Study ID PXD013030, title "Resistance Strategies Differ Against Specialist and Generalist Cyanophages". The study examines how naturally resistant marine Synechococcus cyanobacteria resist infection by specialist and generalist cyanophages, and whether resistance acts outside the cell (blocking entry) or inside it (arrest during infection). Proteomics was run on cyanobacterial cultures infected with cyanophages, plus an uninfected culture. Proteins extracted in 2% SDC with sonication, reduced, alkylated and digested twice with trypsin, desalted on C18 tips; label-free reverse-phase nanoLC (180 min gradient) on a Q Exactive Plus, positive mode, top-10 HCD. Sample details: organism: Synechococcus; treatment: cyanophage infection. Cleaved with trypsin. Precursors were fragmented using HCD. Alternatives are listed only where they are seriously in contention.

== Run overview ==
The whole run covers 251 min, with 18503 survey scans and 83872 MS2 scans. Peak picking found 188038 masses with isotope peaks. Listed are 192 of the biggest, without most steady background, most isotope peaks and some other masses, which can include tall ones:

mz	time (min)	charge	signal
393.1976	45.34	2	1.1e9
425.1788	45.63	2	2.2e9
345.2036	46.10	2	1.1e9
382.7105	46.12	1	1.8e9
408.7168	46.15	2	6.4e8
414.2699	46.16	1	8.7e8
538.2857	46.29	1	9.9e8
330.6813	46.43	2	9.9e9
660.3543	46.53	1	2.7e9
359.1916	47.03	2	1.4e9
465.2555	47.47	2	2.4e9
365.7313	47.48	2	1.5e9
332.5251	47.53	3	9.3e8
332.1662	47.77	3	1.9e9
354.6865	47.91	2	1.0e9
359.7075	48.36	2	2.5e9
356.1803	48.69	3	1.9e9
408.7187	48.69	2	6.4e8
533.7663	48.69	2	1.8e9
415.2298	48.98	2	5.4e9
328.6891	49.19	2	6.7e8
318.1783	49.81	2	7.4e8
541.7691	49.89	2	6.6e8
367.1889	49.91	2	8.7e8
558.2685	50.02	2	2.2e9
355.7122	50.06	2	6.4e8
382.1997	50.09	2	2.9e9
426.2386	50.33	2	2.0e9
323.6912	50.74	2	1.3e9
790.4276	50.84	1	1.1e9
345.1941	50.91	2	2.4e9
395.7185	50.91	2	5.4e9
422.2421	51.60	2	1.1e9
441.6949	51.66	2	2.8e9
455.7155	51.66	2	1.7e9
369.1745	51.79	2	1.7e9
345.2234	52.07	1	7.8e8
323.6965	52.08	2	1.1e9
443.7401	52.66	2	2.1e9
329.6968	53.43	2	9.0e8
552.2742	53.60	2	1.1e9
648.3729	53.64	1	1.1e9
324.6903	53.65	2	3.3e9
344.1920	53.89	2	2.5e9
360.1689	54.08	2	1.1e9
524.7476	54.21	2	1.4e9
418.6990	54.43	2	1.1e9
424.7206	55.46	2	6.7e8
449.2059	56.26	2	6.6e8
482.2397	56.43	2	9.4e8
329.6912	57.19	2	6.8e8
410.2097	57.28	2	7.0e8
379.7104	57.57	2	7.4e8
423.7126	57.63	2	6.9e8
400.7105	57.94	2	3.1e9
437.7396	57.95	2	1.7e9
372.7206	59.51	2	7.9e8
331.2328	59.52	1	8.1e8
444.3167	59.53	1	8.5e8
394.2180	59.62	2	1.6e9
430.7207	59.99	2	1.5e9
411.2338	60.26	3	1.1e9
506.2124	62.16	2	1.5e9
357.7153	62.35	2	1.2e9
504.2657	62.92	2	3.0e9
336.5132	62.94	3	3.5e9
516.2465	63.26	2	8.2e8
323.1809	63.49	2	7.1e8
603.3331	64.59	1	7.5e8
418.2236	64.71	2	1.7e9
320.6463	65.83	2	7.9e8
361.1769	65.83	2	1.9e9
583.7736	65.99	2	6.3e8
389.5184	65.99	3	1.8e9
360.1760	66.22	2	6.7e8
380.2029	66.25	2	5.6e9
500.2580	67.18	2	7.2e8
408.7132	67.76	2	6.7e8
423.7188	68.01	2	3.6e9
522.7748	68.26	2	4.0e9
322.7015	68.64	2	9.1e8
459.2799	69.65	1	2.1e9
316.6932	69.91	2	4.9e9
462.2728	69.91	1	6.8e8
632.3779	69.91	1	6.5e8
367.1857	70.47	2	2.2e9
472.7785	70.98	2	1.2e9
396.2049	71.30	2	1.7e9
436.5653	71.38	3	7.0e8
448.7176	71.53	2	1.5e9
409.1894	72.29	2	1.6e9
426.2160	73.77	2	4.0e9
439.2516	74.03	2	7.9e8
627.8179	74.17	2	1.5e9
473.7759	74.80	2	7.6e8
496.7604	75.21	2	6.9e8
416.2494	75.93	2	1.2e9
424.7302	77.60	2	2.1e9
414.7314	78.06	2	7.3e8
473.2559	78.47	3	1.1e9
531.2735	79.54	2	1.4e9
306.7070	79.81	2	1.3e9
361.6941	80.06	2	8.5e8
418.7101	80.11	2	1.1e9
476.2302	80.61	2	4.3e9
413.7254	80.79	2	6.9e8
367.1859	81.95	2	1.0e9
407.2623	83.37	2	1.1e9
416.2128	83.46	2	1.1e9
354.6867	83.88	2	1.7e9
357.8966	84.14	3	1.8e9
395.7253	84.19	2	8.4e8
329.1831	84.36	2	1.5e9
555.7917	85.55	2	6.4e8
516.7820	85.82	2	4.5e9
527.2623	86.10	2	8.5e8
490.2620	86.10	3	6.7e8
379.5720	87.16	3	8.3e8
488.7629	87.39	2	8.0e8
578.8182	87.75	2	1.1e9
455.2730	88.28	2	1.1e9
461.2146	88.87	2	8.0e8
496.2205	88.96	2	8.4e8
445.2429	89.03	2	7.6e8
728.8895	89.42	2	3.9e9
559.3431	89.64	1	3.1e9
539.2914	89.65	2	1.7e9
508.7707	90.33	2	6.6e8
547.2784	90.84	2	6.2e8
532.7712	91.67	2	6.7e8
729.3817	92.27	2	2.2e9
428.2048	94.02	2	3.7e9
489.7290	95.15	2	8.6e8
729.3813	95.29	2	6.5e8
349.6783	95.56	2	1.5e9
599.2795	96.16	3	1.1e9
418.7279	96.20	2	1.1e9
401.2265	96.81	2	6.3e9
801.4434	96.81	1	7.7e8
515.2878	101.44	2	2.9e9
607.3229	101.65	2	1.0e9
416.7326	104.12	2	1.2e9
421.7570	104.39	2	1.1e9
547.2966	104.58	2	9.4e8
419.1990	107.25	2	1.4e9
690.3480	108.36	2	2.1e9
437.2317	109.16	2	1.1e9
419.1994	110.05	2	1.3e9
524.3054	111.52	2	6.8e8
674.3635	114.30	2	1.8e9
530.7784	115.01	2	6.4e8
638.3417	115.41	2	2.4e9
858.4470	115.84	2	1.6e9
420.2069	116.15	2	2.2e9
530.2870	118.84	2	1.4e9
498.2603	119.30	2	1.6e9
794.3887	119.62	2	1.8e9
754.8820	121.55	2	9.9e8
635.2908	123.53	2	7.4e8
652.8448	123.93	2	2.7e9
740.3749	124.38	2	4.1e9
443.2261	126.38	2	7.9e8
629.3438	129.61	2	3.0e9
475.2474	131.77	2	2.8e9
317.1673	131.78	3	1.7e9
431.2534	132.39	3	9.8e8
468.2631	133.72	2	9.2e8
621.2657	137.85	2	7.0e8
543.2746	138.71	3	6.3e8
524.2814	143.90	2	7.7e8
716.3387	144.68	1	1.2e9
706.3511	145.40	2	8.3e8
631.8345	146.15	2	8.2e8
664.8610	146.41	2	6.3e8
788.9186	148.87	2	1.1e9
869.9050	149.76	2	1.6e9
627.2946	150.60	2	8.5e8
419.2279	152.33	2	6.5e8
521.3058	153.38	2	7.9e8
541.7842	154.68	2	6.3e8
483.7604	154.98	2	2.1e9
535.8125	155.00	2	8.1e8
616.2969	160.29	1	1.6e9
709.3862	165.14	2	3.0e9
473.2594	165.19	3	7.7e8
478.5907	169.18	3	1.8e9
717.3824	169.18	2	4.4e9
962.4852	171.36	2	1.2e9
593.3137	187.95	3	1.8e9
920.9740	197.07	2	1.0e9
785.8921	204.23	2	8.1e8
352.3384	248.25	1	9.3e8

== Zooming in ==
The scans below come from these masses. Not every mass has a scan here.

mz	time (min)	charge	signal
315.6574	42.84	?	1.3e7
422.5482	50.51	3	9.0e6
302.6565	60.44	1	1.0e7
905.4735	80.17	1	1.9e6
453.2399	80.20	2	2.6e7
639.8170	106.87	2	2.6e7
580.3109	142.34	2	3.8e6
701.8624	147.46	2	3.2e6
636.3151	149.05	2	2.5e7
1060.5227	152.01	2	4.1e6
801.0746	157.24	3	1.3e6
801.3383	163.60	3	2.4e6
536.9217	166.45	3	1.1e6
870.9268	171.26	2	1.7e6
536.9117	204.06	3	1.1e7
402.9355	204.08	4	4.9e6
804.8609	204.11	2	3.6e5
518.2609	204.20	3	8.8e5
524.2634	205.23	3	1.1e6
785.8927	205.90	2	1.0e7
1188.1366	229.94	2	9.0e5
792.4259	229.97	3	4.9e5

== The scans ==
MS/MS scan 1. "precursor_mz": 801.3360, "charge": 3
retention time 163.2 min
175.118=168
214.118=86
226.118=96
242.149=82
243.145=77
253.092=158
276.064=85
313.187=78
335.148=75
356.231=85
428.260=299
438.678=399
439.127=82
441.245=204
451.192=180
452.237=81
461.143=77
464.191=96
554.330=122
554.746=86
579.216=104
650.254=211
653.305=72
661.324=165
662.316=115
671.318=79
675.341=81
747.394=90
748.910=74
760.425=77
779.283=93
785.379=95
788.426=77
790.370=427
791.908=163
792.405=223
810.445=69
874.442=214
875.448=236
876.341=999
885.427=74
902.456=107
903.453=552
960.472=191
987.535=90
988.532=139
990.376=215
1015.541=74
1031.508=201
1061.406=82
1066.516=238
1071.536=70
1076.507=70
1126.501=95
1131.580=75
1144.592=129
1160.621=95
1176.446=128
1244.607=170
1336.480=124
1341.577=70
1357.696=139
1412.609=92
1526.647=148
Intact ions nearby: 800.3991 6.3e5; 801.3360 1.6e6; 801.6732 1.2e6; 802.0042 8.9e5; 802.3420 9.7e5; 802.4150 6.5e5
Candidate: HDPTPLELYC(cam)DANPEADEC(cam)R (prob. 0.99)
Assignments:
175.118=168 [y1+]
214.118=86 [none]
226.118=96 [none]
242.149=82 [none]
243.145=77 [none]
253.092=158 [b2+]
276.064=85 [C(cam)D internal]
313.187=78 [none]
335.148=75 [y2+]
356.231=85 [none]
428.260=299 [none]
438.678=399 [y7++]
439.127=82 [YC(cam)D internal]
441.245=204 [none]
451.192=180 [b4+]
452.237=81 [none]
461.143=77 [C(cam)DAN internal]
464.191=96 [y3+]
554.330=122 [none]
554.746=86 [none]
579.216=104 [y4+]
650.254=211 [y5+]
653.305=72 [none]
661.324=165 [b6+]
662.316=115 [none]
671.318=79 [none]
675.341=81 [none]
747.394=90 [none]
748.910=74 [none]
760.425=77 [none]
779.283=93 [none]
785.379=95 [none]
788.426=77 [none]
790.370=427 [b7+]
791.908=163 [none]
792.405=223 [none]
810.445=69 [none]
874.442=214 [none]
875.448=236 [none]
876.341=999 [y7+]
885.427=74 [none]
902.456=107 [none]
903.453=552 [b8+]
960.472=191 [none]
987.535=90 [none]
988.532=139 [none]
990.376=215 [none]
1015.541=74 [none]
1031.508=201 [none]
1061.406=82 [none]
1066.516=238 [b9+]
1071.536=70 [none]
1076.507=70 [none]
1126.501=95 [none]
1131.580=75 [none]
1144.592=129 [none]
1160.621=95 [none]
1176.446=128 [y10+]
1244.607=170 [none]
1336.480=124 [y11+]
1341.577=70 [b11+]
1357.696=139 [none]
1412.609=92 [b12+]
1526.647=148 [b13+]

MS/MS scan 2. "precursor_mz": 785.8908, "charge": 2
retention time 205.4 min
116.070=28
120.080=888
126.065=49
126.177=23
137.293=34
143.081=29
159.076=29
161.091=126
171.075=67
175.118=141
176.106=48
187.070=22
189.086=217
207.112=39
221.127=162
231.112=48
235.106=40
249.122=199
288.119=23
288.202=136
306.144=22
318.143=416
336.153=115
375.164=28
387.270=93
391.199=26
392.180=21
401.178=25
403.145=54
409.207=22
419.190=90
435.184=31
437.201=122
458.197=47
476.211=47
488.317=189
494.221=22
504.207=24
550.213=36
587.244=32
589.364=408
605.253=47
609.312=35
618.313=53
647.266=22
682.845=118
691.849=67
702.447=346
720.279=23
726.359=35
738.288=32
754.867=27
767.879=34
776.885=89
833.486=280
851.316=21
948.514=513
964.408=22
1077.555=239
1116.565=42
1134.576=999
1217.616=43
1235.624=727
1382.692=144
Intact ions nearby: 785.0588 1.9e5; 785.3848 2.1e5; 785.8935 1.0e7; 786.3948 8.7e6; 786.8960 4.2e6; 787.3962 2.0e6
Candidate: TSFTGEDMLTTVLR (prob. 0.99)
Assignments:
116.070=28 [none]
120.080=888 [immonium F]
126.065=49 [none]
126.177=23 [none]
137.293=34 [none]
143.081=29 [none]
159.076=29 [TG internal]
161.091=126 [a2+]
171.075=67 [b2-H2O+]
175.118=141 [y1+]
176.106=48 [none]
187.070=22 [GE internal]
189.086=217 [b2+]
207.112=39 [SF-CO internal]
221.127=162 [FT-CO internal]
231.112=48 [FT-H2O internal]
235.106=40 [SF internal]
249.122=199 [FT internal]
288.119=23 [TGE internal]
288.202=136 [y2+]
306.144=22 [FTG internal]
318.143=416 [b3-H2O+]
336.153=115 [b3+]
375.164=28 [none]
387.270=93 [y3+]
391.199=26 [none]
392.180=21 [none]
401.178=25 [none]
403.145=54 [TGED internal]
409.207=22 [a4+]
419.190=90 [b4-H2O+]
435.184=31 [FTGE internal]
437.201=122 [b4+]
458.197=47 [none]
476.211=47 [b5-H2O+]
488.317=189 [y4+]
494.221=22 [b5+]
504.207=24 [none]
550.213=36 [none]
587.244=32 [none]
589.364=408 [y5+]
605.253=47 [b6-H2O+]
609.312=35 [y11-H2O++]
618.313=53 [y11++]
647.266=22 [none]
682.845=118 [y12-H2O++]
691.849=67 [y12++]
702.447=346 [y6+]
720.279=23 [b7-H2O+]
726.359=35 [y13-H2O++]
738.288=32 [b7+]
754.867=27 [none]
767.879=34 [none]
776.885=89 [parent-H2O++]
833.486=280 [y7+]
851.316=21 [b8-H2O+]
948.514=513 [y8+]
964.408=22 [b9-H2O+]
1077.555=239 [y9+]
1116.565=42 [y10-H2O+]
1134.576=999 [y10+]
1217.616=43 [y11-H2O+]
1235.624=727 [y11+]
1382.692=144 [y12+]

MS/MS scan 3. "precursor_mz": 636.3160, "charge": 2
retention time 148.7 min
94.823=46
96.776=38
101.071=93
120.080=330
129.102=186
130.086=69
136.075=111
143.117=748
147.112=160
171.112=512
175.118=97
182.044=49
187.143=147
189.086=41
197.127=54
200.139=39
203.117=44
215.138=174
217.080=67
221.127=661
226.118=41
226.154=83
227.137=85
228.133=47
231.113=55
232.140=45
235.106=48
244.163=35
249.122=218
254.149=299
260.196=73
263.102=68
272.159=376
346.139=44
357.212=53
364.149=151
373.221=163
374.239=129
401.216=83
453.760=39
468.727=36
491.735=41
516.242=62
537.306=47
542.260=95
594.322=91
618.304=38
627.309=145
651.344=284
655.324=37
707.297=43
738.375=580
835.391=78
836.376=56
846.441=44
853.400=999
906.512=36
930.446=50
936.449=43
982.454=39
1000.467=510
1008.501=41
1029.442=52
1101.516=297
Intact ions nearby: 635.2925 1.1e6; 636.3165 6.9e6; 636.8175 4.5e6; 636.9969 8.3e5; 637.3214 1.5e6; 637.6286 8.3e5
Candidate: GLTFDSGGYNLK (prob. 0.99)
Assignments:
94.823=46 [none]
96.776=38 [none]
101.071=93 [none]
120.080=330 [immonium F]
129.102=186 [y1-H2O+]
130.086=69 [y1-NH3+]
136.075=111 [immonium Y]
143.117=748 [a2+]
147.112=160 [y1+]
171.112=512 [b2+]
175.118=97 [none]
182.044=49 [none]
187.143=147 [LT-CO internal]
189.086=41 [none]
197.127=54 [LT-H2O internal]
200.139=39 [NL-CO internal]
203.117=44 [none]
215.138=174 [LT internal]
217.080=67 [none]
221.127=661 [TF-CO internal]
226.118=41 [none]
226.154=83 [none]
227.137=85 [none]
228.133=47 [NL internal]
231.113=55 [TF-H2O internal]
232.140=45 [none]
235.106=48 [FD-CO internal]
244.163=35 [a3+]
249.122=218 [TF internal]
254.149=299 [b3-H2O+]
260.196=73 [y2+]
263.102=68 [FD internal]
272.159=376 [b3+]
346.139=44 [TFD-H2O internal]
357.212=53 [y3-NH3+]
364.149=151 [TFD internal]
373.221=163 [none]
374.239=129 [y3+]
401.216=83 [b4-H2O+]
453.760=39 [none]
468.727=36 [none]
491.735=41 [y9-H2O++]
516.242=62 [b5-H2O+]
537.306=47 [y4+]
542.260=95 [y10-H2O++]
594.322=91 [y5+]
618.304=38 [none]
627.309=145 [parent-H2O++]
651.344=284 [y6+]
655.324=37 [none]
707.297=43 [none]
738.375=580 [y7+]
835.391=78 [y8-H2O+]
836.376=56 [y8-NH3+]
846.441=44 [none]
853.400=999 [y8+]
906.512=36 [none]
930.446=50 [none]
936.449=43 [none]
982.454=39 [y9-H2O+]
1000.467=510 [y9+]
1008.501=41 [none]
1029.442=52 [none]
1101.516=297 [y10+]

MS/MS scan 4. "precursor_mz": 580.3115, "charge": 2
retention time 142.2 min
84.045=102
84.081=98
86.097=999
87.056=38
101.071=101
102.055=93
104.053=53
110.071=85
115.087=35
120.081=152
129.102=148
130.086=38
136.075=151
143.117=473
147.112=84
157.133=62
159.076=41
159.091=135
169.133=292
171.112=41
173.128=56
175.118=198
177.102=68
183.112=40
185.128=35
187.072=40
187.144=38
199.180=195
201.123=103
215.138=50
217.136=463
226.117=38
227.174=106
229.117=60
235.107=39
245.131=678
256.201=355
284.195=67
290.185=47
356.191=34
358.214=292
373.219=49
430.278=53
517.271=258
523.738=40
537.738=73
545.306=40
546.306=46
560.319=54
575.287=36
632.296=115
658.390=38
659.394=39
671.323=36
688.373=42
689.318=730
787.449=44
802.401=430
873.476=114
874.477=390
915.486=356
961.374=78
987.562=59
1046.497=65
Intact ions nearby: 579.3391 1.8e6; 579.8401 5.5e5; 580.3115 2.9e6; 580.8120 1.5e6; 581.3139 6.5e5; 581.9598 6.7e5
Candidate: LMLLGDGSPTR (prob. 0.99)
Assignments:
84.045=102 [none]
84.081=98 [none]
86.097=999 [immonium L/I]
87.056=38 [none]
101.071=101 [none]
102.055=93 [none]
104.053=53 [immonium M]
110.071=85 [none]
115.087=35 [none]
120.081=152 [none]
129.102=148 [none]
130.086=38 [none]
136.075=151 [none]
143.117=473 [LG-CO internal]
147.112=84 [none]
157.133=62 [none]
159.076=41 [none]
159.091=135 [none]
169.133=292 [none]
171.112=41 [LG internal]
173.128=56 [none]
175.118=198 [y1+]
177.102=68 [none]
183.112=40 [none]
185.128=35 [none]
187.072=40 [none]
187.144=38 [none]
199.180=195 [LL-CO internal]
201.123=103 [none]
215.138=50 [none]
217.136=463 [a2+]
226.117=38 [none]
227.174=106 [LL internal]
229.117=60 [none]
235.107=39 [none]
245.131=678 [b2+]
256.201=355 [none]
284.195=67 [LLG internal]
290.185=47 [none]
356.191=34 [y3-NH3+]
358.214=292 [b3+]
373.219=49 [y3+]
430.278=53 [none]
517.271=258 [y5+]
523.738=40 [none]
537.738=73 [none]
545.306=40 [none]
546.306=46 [none]
560.319=54 [none]
575.287=36 [none]
632.296=115 [y6+]
658.390=38 [none]
659.394=39 [none]
671.323=36 [none]
688.373=42 [none]
689.318=730 [y7+]
787.449=44 [none]
802.401=430 [y8+]
873.476=114 [none]
874.477=390 [none]
915.486=356 [y9+]
961.374=78 [none]
987.562=59 [none]
1046.497=65 [none]

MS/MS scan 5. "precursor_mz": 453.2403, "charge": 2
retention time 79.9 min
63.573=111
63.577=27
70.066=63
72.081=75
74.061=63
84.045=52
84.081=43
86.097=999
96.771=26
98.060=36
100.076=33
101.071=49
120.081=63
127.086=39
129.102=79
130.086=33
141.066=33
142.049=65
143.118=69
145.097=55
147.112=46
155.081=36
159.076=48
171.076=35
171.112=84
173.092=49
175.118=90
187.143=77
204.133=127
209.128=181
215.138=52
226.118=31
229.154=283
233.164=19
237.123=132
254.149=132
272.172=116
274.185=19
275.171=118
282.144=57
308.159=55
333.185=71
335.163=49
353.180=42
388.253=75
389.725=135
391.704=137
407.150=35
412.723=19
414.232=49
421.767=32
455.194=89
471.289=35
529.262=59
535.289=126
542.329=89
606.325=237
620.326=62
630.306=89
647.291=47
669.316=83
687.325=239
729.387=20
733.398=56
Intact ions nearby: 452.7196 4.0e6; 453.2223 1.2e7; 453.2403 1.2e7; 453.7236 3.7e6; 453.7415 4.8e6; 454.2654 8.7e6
Candidate: GITEQTGAK via the M+1 peak (prob. 0.95)
Assignments:
63.573=111 [none]
63.577=27 [none]
70.066=63 [none]
72.081=75 [none]
74.061=63 [immonium T]
84.045=52 [immonium E-H2O]
84.081=43 [immonium K-NH3]
86.097=999 [immonium L/I]
96.771=26 [none]
98.060=36 [none]
100.076=33 [none]
101.071=49 [immonium Q]
120.081=63 [none]
127.086=39 [none]
129.102=79 [y1-H2O+]
130.086=33 [y1-NH3+]
141.066=33 [none]
142.049=65 [none]
143.118=69 [a2+]
145.097=55 [none]
147.112=46 [y1+]
155.081=36 [none]
159.076=48 [none]
171.076=35 [none]
171.112=84 [b2+]
173.092=49 [none]
175.118=90 [none]
187.143=77 [none]
204.133=127 [none]
209.128=181 [none]
215.138=52 [none]
226.118=31 [none]
229.154=283 [none]
233.164=19 [none]
237.123=132 [none]
254.149=132 [b3-H2O+]
272.172=116 [none]
274.185=19 [none]
275.171=118 [y3+]
282.144=57 [none]
308.159=55 [y6-H2O++]
333.185=71 [none]
335.163=49 [none]
353.180=42 [none]
388.253=75 [none]
389.725=135 [none]
391.704=137 [none]
407.150=35 [none]
412.723=19 [none]
414.232=49 [none]
421.767=32 [none]
455.194=89 [none]
471.289=35 [none]
529.262=59 [b5+]
535.289=126 [none]
542.329=89 [none]
606.325=237 [none]
620.326=62 [none]
630.306=89 [b6+]
647.291=47 [none]
669.316=83 [b7-H2O+]
687.325=239 [b7+]
729.387=20 [none]
733.398=56 [none]

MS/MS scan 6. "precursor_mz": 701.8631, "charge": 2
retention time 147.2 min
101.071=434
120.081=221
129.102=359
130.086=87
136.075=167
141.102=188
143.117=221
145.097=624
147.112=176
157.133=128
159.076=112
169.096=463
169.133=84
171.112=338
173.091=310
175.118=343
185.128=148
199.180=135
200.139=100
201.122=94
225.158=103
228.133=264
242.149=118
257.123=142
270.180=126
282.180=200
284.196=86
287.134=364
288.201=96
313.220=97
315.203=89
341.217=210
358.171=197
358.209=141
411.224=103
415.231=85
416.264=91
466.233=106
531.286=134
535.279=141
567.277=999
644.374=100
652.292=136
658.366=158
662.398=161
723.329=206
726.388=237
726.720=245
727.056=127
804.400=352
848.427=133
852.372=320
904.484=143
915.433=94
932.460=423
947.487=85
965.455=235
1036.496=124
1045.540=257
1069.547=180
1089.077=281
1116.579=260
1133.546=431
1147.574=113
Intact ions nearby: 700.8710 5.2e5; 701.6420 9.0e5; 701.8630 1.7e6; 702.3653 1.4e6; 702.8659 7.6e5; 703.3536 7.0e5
Candidate: TGQALQC(cam)LDQLR (prob. 0.90)
Assignments:
101.071=434 [immonium Q]
120.081=221 [none]
129.102=359 [none]
130.086=87 [none]
136.075=167 [none]
141.102=188 [none]
143.117=221 [none]
145.097=624 [none]
147.112=176 [none]
157.133=128 [none]
159.076=112 [b2+]
169.096=463 [none]
169.133=84 [none]
171.112=338 [none]
173.091=310 [none]
175.118=343 [y1+]
185.128=148 [none]
199.180=135 [none]
200.139=100 [none]
201.122=94 [none]
225.158=103 [none]
228.133=264 [none]
242.149=118 [none]
257.123=142 [GQA internal]
270.180=126 [none]
282.180=200 [none]
284.196=86 [none]
287.134=364 [b3+]
288.201=96 [y2+]
313.220=97 [none]
315.203=89 [none]
341.217=210 [none]
358.171=197 [b4+]
358.209=141 [none]
411.224=103 [none]
415.231=85 [none]
416.264=91 [y3+]
466.233=106 [none]
531.286=134 [y4+]
535.279=141 [none]
567.277=999 [none]
644.374=100 [y5+]
652.292=136 [none]
658.366=158 [none]
662.398=161 [none]
723.329=206 [none]
726.388=237 [none]
726.720=245 [none]
727.056=127 [none]
804.400=352 [y6+]
848.427=133 [none]
852.372=320 [none]
904.484=143 [none]
915.433=94 [y7-NH3+]
932.460=423 [y7+]
947.487=85 [none]
965.455=235 [none]
1036.496=124 [none]
1045.540=257 [y8+]
1069.547=180 [none]
1089.077=281 [none]
1116.579=260 [y9+]
1133.546=431 [none]
1147.574=113 [none]
Probably mixed in: GLVPAIEAADAM(ox)TK (2+, m/z 701.86): y1+ 147.112, b2+ 171.112, b3+ 270.180, y4+ 466.233, y6+ 652.292, y7+ 723.329, y8+ 852.372, y9+ 965.455, y10+ 1036.496, y11+ 1133.546

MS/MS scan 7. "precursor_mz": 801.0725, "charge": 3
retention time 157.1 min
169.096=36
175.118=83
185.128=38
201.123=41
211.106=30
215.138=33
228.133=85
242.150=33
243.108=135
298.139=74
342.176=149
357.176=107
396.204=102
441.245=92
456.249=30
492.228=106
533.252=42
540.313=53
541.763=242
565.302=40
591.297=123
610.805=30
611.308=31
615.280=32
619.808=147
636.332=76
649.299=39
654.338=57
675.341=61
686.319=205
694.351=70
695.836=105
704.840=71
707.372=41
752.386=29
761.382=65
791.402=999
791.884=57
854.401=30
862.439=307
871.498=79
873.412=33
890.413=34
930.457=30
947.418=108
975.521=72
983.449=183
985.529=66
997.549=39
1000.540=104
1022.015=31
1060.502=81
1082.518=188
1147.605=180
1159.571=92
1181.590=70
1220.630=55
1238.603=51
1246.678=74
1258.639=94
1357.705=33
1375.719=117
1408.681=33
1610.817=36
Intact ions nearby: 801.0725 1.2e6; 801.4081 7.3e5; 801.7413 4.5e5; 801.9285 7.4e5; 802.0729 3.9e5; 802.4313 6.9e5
Candidate: DRNQTAPAEVVGSTLAPPLQEAH (prob. 0.99)
Assignments:
169.096=36 [AP internal]
175.118=83 [none]
185.128=38 [LA internal]
201.123=41 [none]
211.106=30 [none]
215.138=33 [TL internal]
228.133=85 [none]
242.150=33 [LQ internal]
243.108=135 [NQ internal]
298.139=74 [PAE internal]
342.176=149 [none]
357.176=107 [none]
396.204=102 [y7++]
441.245=92 [none]
456.249=30 [none]
492.228=106 [b9++]
533.252=42 [b10-NH3++]
540.313=53 [none]
541.763=242 [b10++]
565.302=40 [none]
591.297=123 [b11++]
610.805=30 [b12-H2O++]
611.308=31 [b12-H2O++ 13C]
615.280=32 [b5+]
619.808=147 [b12++]
636.332=76 [PPLQEA internal]
649.299=39 [none]
654.338=57 [none]
675.341=61 [none]
686.319=205 [b6+]
694.351=70 [y6+]
695.836=105 [none]
704.840=71 [b14-H2O++]
707.372=41 [none]
752.386=29 [none]
761.382=65 [b15-H2O++]
791.402=999 [y7+]
791.884=57 [none]
854.401=30 [b8+]
862.439=307 [y8+]
871.498=79 [none]
873.412=33 [none]
890.413=34 [none]
930.457=30 [none]
947.418=108 [none]
975.521=72 [y9+]
983.449=183 [b9+]
985.529=66 [none]
997.549=39 [none]
1000.540=104 [none]
1022.015=31 [none]
1060.502=81 [none]
1082.518=188 [b10+]
1147.605=180 [none]
1159.571=92 [none]
1181.590=70 [b11+]
1220.630=55 [y12+]
1238.603=51 [b12+]
1246.678=74 [none]
1258.639=94 [none]
1357.705=33 [none]
1375.719=117 [none]
1408.681=33 [b14-H2O+]
1610.817=36 [b16+]

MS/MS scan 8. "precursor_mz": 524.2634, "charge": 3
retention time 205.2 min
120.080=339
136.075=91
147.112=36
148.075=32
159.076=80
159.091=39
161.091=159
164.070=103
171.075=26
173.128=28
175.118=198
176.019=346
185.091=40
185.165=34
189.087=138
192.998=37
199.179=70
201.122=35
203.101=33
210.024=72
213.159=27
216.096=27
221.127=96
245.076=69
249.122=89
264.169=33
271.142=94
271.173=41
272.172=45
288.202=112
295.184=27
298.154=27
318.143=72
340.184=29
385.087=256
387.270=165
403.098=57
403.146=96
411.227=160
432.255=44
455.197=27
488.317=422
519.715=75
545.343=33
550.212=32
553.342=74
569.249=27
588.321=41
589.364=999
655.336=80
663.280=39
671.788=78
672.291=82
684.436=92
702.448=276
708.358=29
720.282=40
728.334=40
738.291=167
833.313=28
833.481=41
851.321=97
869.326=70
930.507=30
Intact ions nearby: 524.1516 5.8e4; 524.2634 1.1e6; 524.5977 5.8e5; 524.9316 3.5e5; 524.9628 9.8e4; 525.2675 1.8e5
The same neutral mass as scan 2, in a different charge state and at about the same time. Shared peaks include that scan's b7+, y1+, y2+, y3+, y4+, y5+, y6+ and y7+.
Candidate: TSFTGEDMLTTVLR (prob. 0.99)
Assignments:
120.080=339 [immonium F]
136.075=91 [none]
147.112=36 [none]
148.075=32 [none]
159.076=80 [TG internal]
159.091=39 [none]
161.091=159 [a2+]
164.070=103 [none]
171.075=26 [b2-H2O+]
173.128=28 [TV-CO internal]
175.118=198 [y1+]
176.019=346 [none]
185.091=40 [TT-H2O internal]
185.165=34 [VL-CO internal]
189.087=138 [b2+]
192.998=37 [none]
199.179=70 [none]
201.122=35 [TV internal]
203.101=33 [TT internal]
210.024=72 [none]
213.159=27 [VL internal]
216.096=27 [none]
221.127=96 [FT-CO internal]
245.076=69 [ED internal]
249.122=89 [FT internal]
264.169=33 [none]
271.142=94 [none]
271.173=41 [y2-NH3+]
272.172=45 [none]
288.202=112 [y2+]
295.184=27 [y5++]
298.154=27 [none]
318.143=72 [b3-H2O+]
340.184=29 [none]
385.087=256 [none]
387.270=165 [y3+]
403.098=57 [none]
403.146=96 [TGED internal]
411.227=160 [none]
432.255=44 [none]
455.197=27 [none]
488.317=422 [y4+]
519.715=75 [none]
545.343=33 [none]
550.212=32 [none]
553.342=74 [none]
569.249=27 [none]
588.321=41 [none]
589.364=999 [y5+]
655.336=80 [none]
663.280=39 [none]
671.788=78 [none]
672.291=82 [none]
684.436=92 [y6-H2O+]
702.448=276 [y6+]
708.358=29 [none]
720.282=40 [b7-H2O+]
728.334=40 [none]
738.291=167 [b7+]
833.313=28 [none]
833.481=41 [y7+]
851.321=97 [b8-H2O+]
869.326=70 [b8+]
930.507=30 [y8-H2O+]

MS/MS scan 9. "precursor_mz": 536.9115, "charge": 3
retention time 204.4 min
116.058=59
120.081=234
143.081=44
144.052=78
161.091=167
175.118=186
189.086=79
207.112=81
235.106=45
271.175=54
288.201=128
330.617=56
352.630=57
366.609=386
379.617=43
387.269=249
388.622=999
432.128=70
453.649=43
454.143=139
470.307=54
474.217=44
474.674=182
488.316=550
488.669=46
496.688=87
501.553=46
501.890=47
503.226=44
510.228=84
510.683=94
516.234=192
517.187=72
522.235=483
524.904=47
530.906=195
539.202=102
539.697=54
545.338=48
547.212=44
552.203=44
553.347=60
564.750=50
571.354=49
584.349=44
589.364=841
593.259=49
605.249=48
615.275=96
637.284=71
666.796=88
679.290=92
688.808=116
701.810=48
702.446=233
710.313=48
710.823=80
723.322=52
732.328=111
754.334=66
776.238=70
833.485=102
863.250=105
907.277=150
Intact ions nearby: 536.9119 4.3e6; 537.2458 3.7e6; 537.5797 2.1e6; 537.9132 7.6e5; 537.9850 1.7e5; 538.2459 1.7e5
Against scan 8, the neutral mass is about 37.94 Da heavier. Recurring here: that scan's b2+, y1+, y2+, y3+, y4+, y5+, y6+ and y7+. Moved by the same mass: that scan's b7+ to 776.238, b8+ to 907.277.
Candidate: TSFTGEDMLTTVLR with a calcium ion in place of two protons (+37.947 Da) (unlocalised) (prob. 0.90)
Assignments:
116.058=59 [none]
120.081=234 [immonium F]
143.081=44 [none]
144.052=78 [none]
161.091=167 [a2+]
175.118=186 [y1+]
189.086=79 [b2+]
207.112=81 [SF-CO internal]
235.106=45 [SF internal]
271.175=54 [y2-NH3+]
288.201=128 [y2+]
330.617=56 [none]
352.630=57 [none]
366.609=386 [none]
379.617=43 [none]
387.269=249 [y3+]
388.622=999 [none]
432.128=70 [none]
453.649=43 [none]
454.143=139 [none]
470.307=54 [y4-H2O+]
474.217=44 [y12+++]
474.674=182 [none]
488.316=550 [y4+]
488.669=46 [none]
496.688=87 [none]
501.553=46 [none]
501.890=47 [none]
503.226=44 [y13+++]
510.228=84 [none]
510.683=94 [none]
516.234=192 [none]
517.187=72 [none]
522.235=483 [none]
524.904=47 [none]
530.906=195 [parent-H2O+++]
539.202=102 [none]
539.697=54 [none]
545.338=48 [none]
547.212=44 [none]
552.203=44 [none]
553.347=60 [none]
564.750=50 [none]
571.354=49 [y5-H2O+]
584.349=44 [none]
589.364=841 [y5+]
593.259=49 [none]
605.249=48 [b6-H2O+]
615.275=96 [none]
637.284=71 [y11++]
666.796=88 [none]
679.290=92 [none]
688.808=116 [none]
701.810=48 [none]
702.446=233 [y6+]
710.313=48 [none]
710.823=80 [y12++]
723.322=52 [none]
732.328=111 [none]
754.334=66 [y13++]
776.238=70 [b7+]
833.485=102 [y7+]
863.250=105 [none]
907.277=150 [b8+]

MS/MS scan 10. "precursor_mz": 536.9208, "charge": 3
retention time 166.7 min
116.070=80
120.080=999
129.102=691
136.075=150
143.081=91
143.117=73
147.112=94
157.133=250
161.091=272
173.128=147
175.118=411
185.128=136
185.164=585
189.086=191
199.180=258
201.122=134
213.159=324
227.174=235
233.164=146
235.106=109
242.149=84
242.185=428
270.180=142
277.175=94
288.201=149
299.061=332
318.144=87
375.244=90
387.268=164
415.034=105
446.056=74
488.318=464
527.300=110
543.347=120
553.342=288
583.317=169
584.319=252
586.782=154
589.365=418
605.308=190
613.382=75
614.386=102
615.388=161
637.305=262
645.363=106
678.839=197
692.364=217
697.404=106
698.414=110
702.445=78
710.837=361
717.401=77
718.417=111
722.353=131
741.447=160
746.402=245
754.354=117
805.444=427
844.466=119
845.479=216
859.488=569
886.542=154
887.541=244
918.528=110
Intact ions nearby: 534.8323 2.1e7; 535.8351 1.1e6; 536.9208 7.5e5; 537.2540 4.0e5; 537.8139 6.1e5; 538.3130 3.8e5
Compared with scan 8, this peptide measures about 37.97 Da heavier. The peaks in common include that scan's b2+, y1+, y2+, y3+, y4+, y5+ and y6+.
Candidate: TSFTGEDM(ox)LTTVLR and a sodium ion in place of a proton (+21.982 Da), position not fixed by the fragments (prob. 0.90)
Assignments:
116.070=80 [none]
120.080=999 [immonium F]
129.102=691 [none]
136.075=150 [none]
143.081=91 [none]
143.117=73 [none]
147.112=94 [none]
157.133=250 [none]
161.091=272 [a2+]
173.128=147 [none]
175.118=411 [y1+]
185.128=136 [none]
185.164=585 [none]
189.086=191 [b2+]
199.180=258 [none]
201.122=134 [none]
213.159=324 [none]
227.174=235 [none]
233.164=146 [none]
235.106=109 [none]
242.149=84 [none]
242.185=428 [none]
270.180=142 [none]
277.175=94 [none]
288.201=149 [y2+]
299.061=332 [none]
318.144=87 [b3-H2O+]
375.244=90 [none]
387.268=164 [y3+]
415.034=105 [none]
446.056=74 [none]
488.318=464 [y4+]
527.300=110 [none]
543.347=120 [none]
553.342=288 [none]
583.317=169 [none]
584.319=252 [none]
586.782=154 [y10++]
589.365=418 [y5+]
605.308=190 [y11-CH4SO++]
613.382=75 [none]
614.386=102 [none]
615.388=161 [none]
637.305=262 [y11++]
645.363=106 [none]
678.839=197 [y12-CH4SO++]
692.364=217 [none]
697.404=106 [none]
698.414=110 [none]
702.445=78 [y6+]
710.837=361 [y12++]
717.401=77 [none]
718.417=111 [none]
722.353=131 [y13-CH4SO++]
741.447=160 [none]
746.402=245 [none]
754.354=117 [y13++]
805.444=427 [none]
844.466=119 [none]
845.479=216 [none]
859.488=569 [none]
886.542=154 [none]
887.541=244 [none]
918.528=110 [none]

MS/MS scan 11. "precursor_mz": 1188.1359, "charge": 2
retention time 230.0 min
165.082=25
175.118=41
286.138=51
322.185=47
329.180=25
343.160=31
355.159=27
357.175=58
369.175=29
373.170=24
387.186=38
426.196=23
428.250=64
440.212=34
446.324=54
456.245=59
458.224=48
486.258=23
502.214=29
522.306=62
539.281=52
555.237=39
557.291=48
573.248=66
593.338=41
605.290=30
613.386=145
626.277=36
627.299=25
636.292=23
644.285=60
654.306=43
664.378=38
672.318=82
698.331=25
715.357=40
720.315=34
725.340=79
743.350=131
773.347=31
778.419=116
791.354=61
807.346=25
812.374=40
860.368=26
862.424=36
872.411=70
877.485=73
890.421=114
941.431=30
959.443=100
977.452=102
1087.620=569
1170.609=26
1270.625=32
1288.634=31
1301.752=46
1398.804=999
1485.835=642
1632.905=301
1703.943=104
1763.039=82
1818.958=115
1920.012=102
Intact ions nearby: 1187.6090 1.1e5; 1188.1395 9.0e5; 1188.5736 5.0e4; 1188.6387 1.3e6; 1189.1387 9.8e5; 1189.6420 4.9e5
Candidate: VADGLTDAFSPLTPIVNAASIFR (prob. 0.99)
Assignments:
165.082=25 [none]
175.118=41 [y1+]
286.138=51 [b3+]
322.185=47 [y2+]
329.180=25 [none]
343.160=31 [b4+]
355.159=27 [none]
357.175=58 [ADGL internal]
369.175=29 [none]
373.170=24 [none]
387.186=38 [DGLT internal]
426.196=23 [none]
428.250=64 [a5+]
440.212=34 [none]
446.324=54 [none]
456.245=59 [b5+]
458.224=48 [none]
486.258=23 [none]
502.214=29 [none]
522.306=62 [y4+]
539.281=52 [b6-H2O+]
555.237=39 [none]
557.291=48 [b6+]
573.248=66 [none]
593.338=41 [y5+]
605.290=30 [none]
613.386=145 [none]
626.277=36 [none]
627.299=25 [none]
636.292=23 [none]
644.285=60 [none]
654.306=43 [b7-H2O+]
664.378=38 [y6+]
672.318=82 [b7+]
698.331=25 [none]
715.357=40 [a8+]
720.315=34 [none]
725.340=79 [b8-H2O+]
743.350=131 [b8+]
773.347=31 [none]
778.419=116 [y7+]
791.354=61 [none]
807.346=25 [none]
812.374=40 [none]
860.368=26 [none]
862.424=36 [a9+]
872.411=70 [b9-H2O+]
877.485=73 [y8+]
890.421=114 [b9+]
941.431=30 [none]
959.443=100 [b10-H2O+]
977.452=102 [b10+]
1087.620=569 [y10+]
1170.609=26 [none]
1270.625=32 [b13-H2O+]
1288.634=31 [b13+]
1301.752=46 [y12+]
1398.804=999 [y13+]
1485.835=642 [y14+]
1632.905=301 [y15+]
1703.943=104 [y16+]
1763.039=82 [none]
1818.958=115 [y17+]
1920.012=102 [y18+]

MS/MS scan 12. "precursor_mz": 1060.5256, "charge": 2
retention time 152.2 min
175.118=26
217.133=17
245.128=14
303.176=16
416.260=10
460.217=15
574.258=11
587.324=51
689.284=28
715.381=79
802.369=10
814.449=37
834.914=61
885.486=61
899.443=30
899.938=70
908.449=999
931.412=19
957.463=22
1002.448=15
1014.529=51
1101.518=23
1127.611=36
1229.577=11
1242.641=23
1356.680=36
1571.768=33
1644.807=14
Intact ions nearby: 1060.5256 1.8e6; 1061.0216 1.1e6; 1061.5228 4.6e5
Candidate: unassigned

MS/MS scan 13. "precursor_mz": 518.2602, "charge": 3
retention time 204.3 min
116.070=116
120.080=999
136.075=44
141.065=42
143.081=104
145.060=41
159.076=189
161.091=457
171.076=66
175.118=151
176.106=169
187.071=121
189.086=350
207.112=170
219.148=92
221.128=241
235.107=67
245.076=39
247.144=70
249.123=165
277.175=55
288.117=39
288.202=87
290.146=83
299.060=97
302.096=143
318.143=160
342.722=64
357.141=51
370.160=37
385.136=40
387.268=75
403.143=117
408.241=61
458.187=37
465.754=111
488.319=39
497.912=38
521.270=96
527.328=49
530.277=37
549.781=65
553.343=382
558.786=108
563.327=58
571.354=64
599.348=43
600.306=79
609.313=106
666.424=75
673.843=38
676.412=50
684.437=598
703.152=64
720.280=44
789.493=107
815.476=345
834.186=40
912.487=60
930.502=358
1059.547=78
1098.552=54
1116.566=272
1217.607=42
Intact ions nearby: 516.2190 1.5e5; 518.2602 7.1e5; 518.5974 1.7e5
Compared with scan 2, this peptide measures about 18.01 Da lighter. Shared peaks include scan 2's b2+, y1+, y2+, y3+ and y4+. Shifted by that mass: scan 2's y5+ to 571.354, y6+ to 684.437, y7+ to 815.476, y8+ to 930.502, y9+ to 1059.547.
Candidate: TSFTGEDMLT(-h2o)TVLR (prob. 0.80); or TSFTGEDMLTT(-h2o)VLR (prob. 0.10)
Assignments, taking the likeliest candidate:
116.070=116 [none]
120.080=999 [immonium F]
136.075=44 [none]
141.065=42 [TG-H2O internal]
143.081=104 [none]
145.060=41 [none]
159.076=189 [TG internal]
161.091=457 [a2+]
171.076=66 [b2-H2O+]
175.118=151 [y1+]
176.106=169 [none]
187.071=121 [GE internal]
189.086=350 [b2+]
207.112=170 [SF-CO internal]
219.148=92 [none]
221.128=241 [FT-CO internal]
235.107=67 [SF internal]
245.076=39 [ED internal]
247.144=70 [none]
249.123=165 [FT internal]
277.175=55 [y5-H2O++]
288.117=39 [TGE internal]
288.202=87 [y2+]
290.146=83 [none]
299.060=97 [none]
302.096=143 [GED internal]
318.143=160 [b3-H2O+]
342.722=64 [y6++]
357.141=51 [none]
370.160=37 [none]
385.136=40 [none]
387.268=75 [y3+]
403.143=117 [TGED internal]
408.241=61 [y7++]
458.187=37 [none]
465.754=111 [y8++]
488.319=39 [y4+]
497.912=38 [none]
521.270=96 [y9-H2O++]
527.328=49 [none]
530.277=37 [y9++]
549.781=65 [y10-H2O++]
553.343=382 [y5-H2O+]
558.786=108 [y10++]
563.327=58 [none]
571.354=64 [y5+]
599.348=43 [none]
600.306=79 [y11-H2O++]
609.313=106 [y11++]
666.424=75 [y6-H2O+]
673.843=38 [y12-H2O++]
676.412=50 [none]
684.437=598 [y6+]
703.152=64 [none]
720.280=44 [b7-H2O+]
789.493=107 [none]
815.476=345 [y7+]
834.186=40 [none]
912.487=60 [y8-H2O+]
930.502=358 [y8+]
1059.547=78 [y9+]
1098.552=54 [y10-H2O+]
1116.566=272 [y10+]
1217.607=42 [y11+]

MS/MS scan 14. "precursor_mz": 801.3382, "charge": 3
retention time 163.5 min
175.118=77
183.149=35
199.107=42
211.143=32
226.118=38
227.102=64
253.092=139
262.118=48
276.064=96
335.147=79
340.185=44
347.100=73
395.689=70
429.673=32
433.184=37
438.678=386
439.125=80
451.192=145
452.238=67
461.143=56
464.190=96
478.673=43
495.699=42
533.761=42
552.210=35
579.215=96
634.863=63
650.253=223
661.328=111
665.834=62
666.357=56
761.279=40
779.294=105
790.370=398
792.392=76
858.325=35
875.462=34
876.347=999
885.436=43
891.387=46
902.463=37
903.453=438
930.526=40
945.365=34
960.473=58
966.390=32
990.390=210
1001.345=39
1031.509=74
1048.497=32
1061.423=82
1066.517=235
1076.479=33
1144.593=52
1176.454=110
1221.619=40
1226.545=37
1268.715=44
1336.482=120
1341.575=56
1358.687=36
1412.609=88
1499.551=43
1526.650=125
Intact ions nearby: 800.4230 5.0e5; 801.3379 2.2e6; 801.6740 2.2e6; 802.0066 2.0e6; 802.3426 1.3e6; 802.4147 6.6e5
Same precursor as scan 1 and at about the same time. Recurring here: scan 1's y2+, y3+, y4+, y5+, y7+, y7++, y10+ and y11+.
Candidate: HDPTPLELYC(cam)DANPEADEC(cam)R (prob. 0.99)
Assignments:
175.118=77 [y1+]
183.149=35 [PL-CO internal]
199.107=42 [PT internal]
211.143=32 [PL internal]
226.118=38 [none]
227.102=64 [PE internal]
253.092=139 [b2+]
262.118=48 [none]
276.064=96 [C(cam)D internal]
335.147=79 [y2+]
340.185=44 [PLE internal]
347.100=73 [C(cam)DA internal]
395.689=70 [b7++]
429.673=32 [y7-H2O++]
433.184=37 [b4-H2O+]
438.678=386 [y7++]
439.125=80 [YC(cam)D internal]
451.192=145 [b4+]
452.238=67 [none]
461.143=56 [C(cam)DAN internal]
464.190=96 [y3+]
478.673=43 [none]
495.699=42 [y8++]
533.761=42 [b9++]
552.210=35 [LYC(cam)D internal]
579.215=96 [y4+]
634.863=63 [none]
650.253=223 [y5+]
661.328=111 [b6+]
665.834=62 [none]
666.357=56 [none]
761.279=40 [y6-H2O+]
779.294=105 [y6+]
790.370=398 [b7+]
792.392=76 [none]
858.325=35 [none]
875.462=34 [a8+]
876.347=999 [y7+]
885.436=43 [b8-H2O+]
891.387=46 [none]
902.463=37 [none]
903.453=438 [b8+]
930.526=40 [none]
945.365=34 [none]
960.473=58 [none]
966.390=32 [none]
990.390=210 [y8+]
1001.345=39 [none]
1031.509=74 [none]
1048.497=32 [b9-H2O+]
1061.423=82 [y9+]
1066.517=235 [b9+]
1076.479=33 [none]
1144.593=52 [none]
1176.454=110 [y10+]
1221.619=40 [none]
1226.545=37 [b10+]
1268.715=44 [none]
1336.482=120 [y11+]
1341.575=56 [b11+]
1358.687=36 [none]
1412.609=88 [b12+]
1499.551=43 [y12+]
1526.650=125 [b13+]

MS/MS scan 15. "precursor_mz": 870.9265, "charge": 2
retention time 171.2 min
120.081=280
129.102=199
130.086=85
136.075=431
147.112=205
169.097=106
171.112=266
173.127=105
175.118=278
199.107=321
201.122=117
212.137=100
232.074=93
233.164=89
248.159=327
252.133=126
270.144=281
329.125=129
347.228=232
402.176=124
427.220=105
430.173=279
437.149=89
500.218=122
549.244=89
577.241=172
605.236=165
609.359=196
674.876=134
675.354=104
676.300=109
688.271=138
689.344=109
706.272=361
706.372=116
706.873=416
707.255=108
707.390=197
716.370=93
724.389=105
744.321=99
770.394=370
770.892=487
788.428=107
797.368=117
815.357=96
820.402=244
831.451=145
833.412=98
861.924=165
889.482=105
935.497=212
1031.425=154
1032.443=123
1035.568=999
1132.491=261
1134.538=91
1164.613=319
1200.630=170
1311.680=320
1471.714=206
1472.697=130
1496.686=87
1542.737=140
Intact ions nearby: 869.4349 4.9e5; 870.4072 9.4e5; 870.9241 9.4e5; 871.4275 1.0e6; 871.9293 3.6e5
Candidate: TPAC(cam)FEPTIDYVVTK (prob. 0.99)
Assignments:
120.081=280 [immonium F]
129.102=199 [y1-H2O+]
130.086=85 [y1-NH3+]
136.075=431 [immonium Y]
147.112=205 [y1+]
169.097=106 [PA internal]
171.112=266 [a2+]
173.127=105 [VT-CO internal]
175.118=278 [none]
199.107=321 [b2+]
201.122=117 [VT internal]
212.137=100 [none]
232.074=93 [AC(cam) internal]
233.164=89 [none]
248.159=327 [y2+]
252.133=126 [b3-H2O+]
270.144=281 [b3+]
329.125=129 [PAC(cam) internal]
347.228=232 [y3+]
402.176=124 [a4+]
427.220=105 [PTID internal]
430.173=279 [b4+]
437.149=89 [C(cam)FE internal]
500.218=122 [none]
549.244=89 [a5+]
577.241=172 [b5+]
605.236=165 [PAC(cam)FE internal]
609.359=196 [y5+]
674.876=134 [none]
675.354=104 [none]
676.300=109 [none]
688.271=138 [b6-H2O+]
689.344=109 [PTIDYV internal]
706.272=361 [none]
706.372=116 [y6-H2O+]
706.873=416 [none]
707.255=108 [none]
707.390=197 [none]
716.370=93 [none]
724.389=105 [y6+]
744.321=99 [none]
770.394=370 [none]
770.892=487 [none]
788.428=107 [none]
797.368=117 [none]
815.357=96 [none]
820.402=244 [y14++]
831.451=145 [none]
833.412=98 [none]
861.924=165 [parent-H2O++]
889.482=105 [none]
935.497=212 [none]
1031.425=154 [none]
1032.443=123 [none]
1035.568=999 [y9+]
1132.491=261 [b10+]
1134.538=91 [none]
1164.613=319 [y10+]
1200.630=170 [none]
1311.680=320 [y11+]
1471.714=206 [y12+]
1472.697=130 [none]
1496.686=87 [none]
1542.737=140 [y13+]

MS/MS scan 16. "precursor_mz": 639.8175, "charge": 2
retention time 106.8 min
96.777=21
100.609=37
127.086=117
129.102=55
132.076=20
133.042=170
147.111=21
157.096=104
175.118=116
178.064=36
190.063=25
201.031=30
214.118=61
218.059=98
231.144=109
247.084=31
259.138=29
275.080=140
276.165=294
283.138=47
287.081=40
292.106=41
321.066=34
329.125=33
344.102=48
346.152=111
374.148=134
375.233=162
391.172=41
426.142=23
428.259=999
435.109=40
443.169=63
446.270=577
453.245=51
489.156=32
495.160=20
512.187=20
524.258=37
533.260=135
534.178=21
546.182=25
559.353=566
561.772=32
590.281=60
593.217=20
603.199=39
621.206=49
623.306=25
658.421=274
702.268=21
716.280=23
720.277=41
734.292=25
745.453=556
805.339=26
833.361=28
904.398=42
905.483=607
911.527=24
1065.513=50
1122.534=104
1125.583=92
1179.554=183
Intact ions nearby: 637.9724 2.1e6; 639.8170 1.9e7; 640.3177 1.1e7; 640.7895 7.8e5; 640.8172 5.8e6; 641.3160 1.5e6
Candidate: VGGC(cam)C(cam)SVIAVTR (prob. 0.99)
Assignments:
96.777=21 [none]
100.609=37 [none]
127.086=117 [none]
129.102=55 [a2+]
132.076=20 [none]
133.042=170 [immonium C(cam)]
147.111=21 [none]
157.096=104 [b2+]
175.118=116 [y1+]
178.064=36 [none]
190.063=25 [GC(cam)-CO internal]
201.031=30 [none]
214.118=61 [b3+]
218.059=98 [GC(cam) internal]
231.144=109 [none]
247.084=31 [none]
259.138=29 [y2-NH3+]
275.080=140 [GGC(cam) internal]
276.165=294 [y2+]
283.138=47 [none]
287.081=40 [none]
292.106=41 [none]
321.066=34 [C(cam)C(cam) internal]
329.125=33 [none]
344.102=48 [none]
346.152=111 [a4+]
374.148=134 [b4+]
375.233=162 [y3+]
391.172=41 [none]
426.142=23 [none]
428.259=999 [y4-H2O+]
435.109=40 [GGC(cam)C(cam) internal]
443.169=63 [none]
446.270=577 [y4+]
453.245=51 [y8++]
489.156=32 [none]
495.160=20 [none]
512.187=20 [none]
524.258=37 [y9-H2O++]
533.260=135 [y9++]
534.178=21 [b5+]
546.182=25 [none]
559.353=566 [y5+]
561.772=32 [y10++]
590.281=60 [y11++]
593.217=20 [a6+]
603.199=39 [b6-H2O+]
621.206=49 [b6+]
623.306=25 [none]
658.421=274 [y6+]
702.268=21 [b7-H2O+]
716.280=23 [none]
720.277=41 [b7+]
734.292=25 [none]
745.453=556 [y7+]
805.339=26 [none]
833.361=28 [b8+]
904.398=42 [b9+]
905.483=607 [y8+]
911.527=24 [none]
1065.513=50 [y9+]
1122.534=104 [y10+]
1125.583=92 [none]
1179.554=183 [y11+]

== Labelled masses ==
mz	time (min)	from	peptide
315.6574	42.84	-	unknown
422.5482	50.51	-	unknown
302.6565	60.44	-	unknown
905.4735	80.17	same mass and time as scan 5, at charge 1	GITEQTGAK via the M+1 peak
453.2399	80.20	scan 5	GITEQTGAK via the M+1 peak
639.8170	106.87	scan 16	VGGC(cam)C(cam)SVIAVTR
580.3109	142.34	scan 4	LMLLGDGSPTR
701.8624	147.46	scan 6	TGQALQC(cam)LDQLR
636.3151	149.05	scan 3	GLTFDSGGYNLK
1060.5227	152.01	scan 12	unknown
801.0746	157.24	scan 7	DRNQTAPAEVVGSTLAPPLQEAH
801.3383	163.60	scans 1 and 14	HDPTPLELYC(cam)DANPEADEC(cam)R
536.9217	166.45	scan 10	TSFTGEDM(ox)LTTVLR with a sodium ion in place of a proton (+21.982 Da) (unlocalised)
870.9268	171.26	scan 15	TPAC(cam)FEPTIDYVVTK
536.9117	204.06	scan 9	TSFTGEDMLTTVLR with a calcium ion in place of two protons (+37.947 Da) (unlocalised)
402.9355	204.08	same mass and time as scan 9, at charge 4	TSFTGEDMLTTVLR + a calcium ion in place of two protons (+37.947 Da) (site open)
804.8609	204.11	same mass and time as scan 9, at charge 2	TSFTGEDMLTTVLR and a calcium ion in place of two protons (+37.947 Da), position not fixed by the fragments
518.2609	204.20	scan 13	TSFTGEDMLT(-h2o)TVLR (site uncertain)
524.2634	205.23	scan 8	TSFTGEDMLTTVLR
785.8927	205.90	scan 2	TSFTGEDMLTTVLR
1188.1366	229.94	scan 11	VADGLTDAFSPLTPIVNAASIFR
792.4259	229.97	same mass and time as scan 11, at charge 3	VADGLTDAFSPLTPIVNAASIFR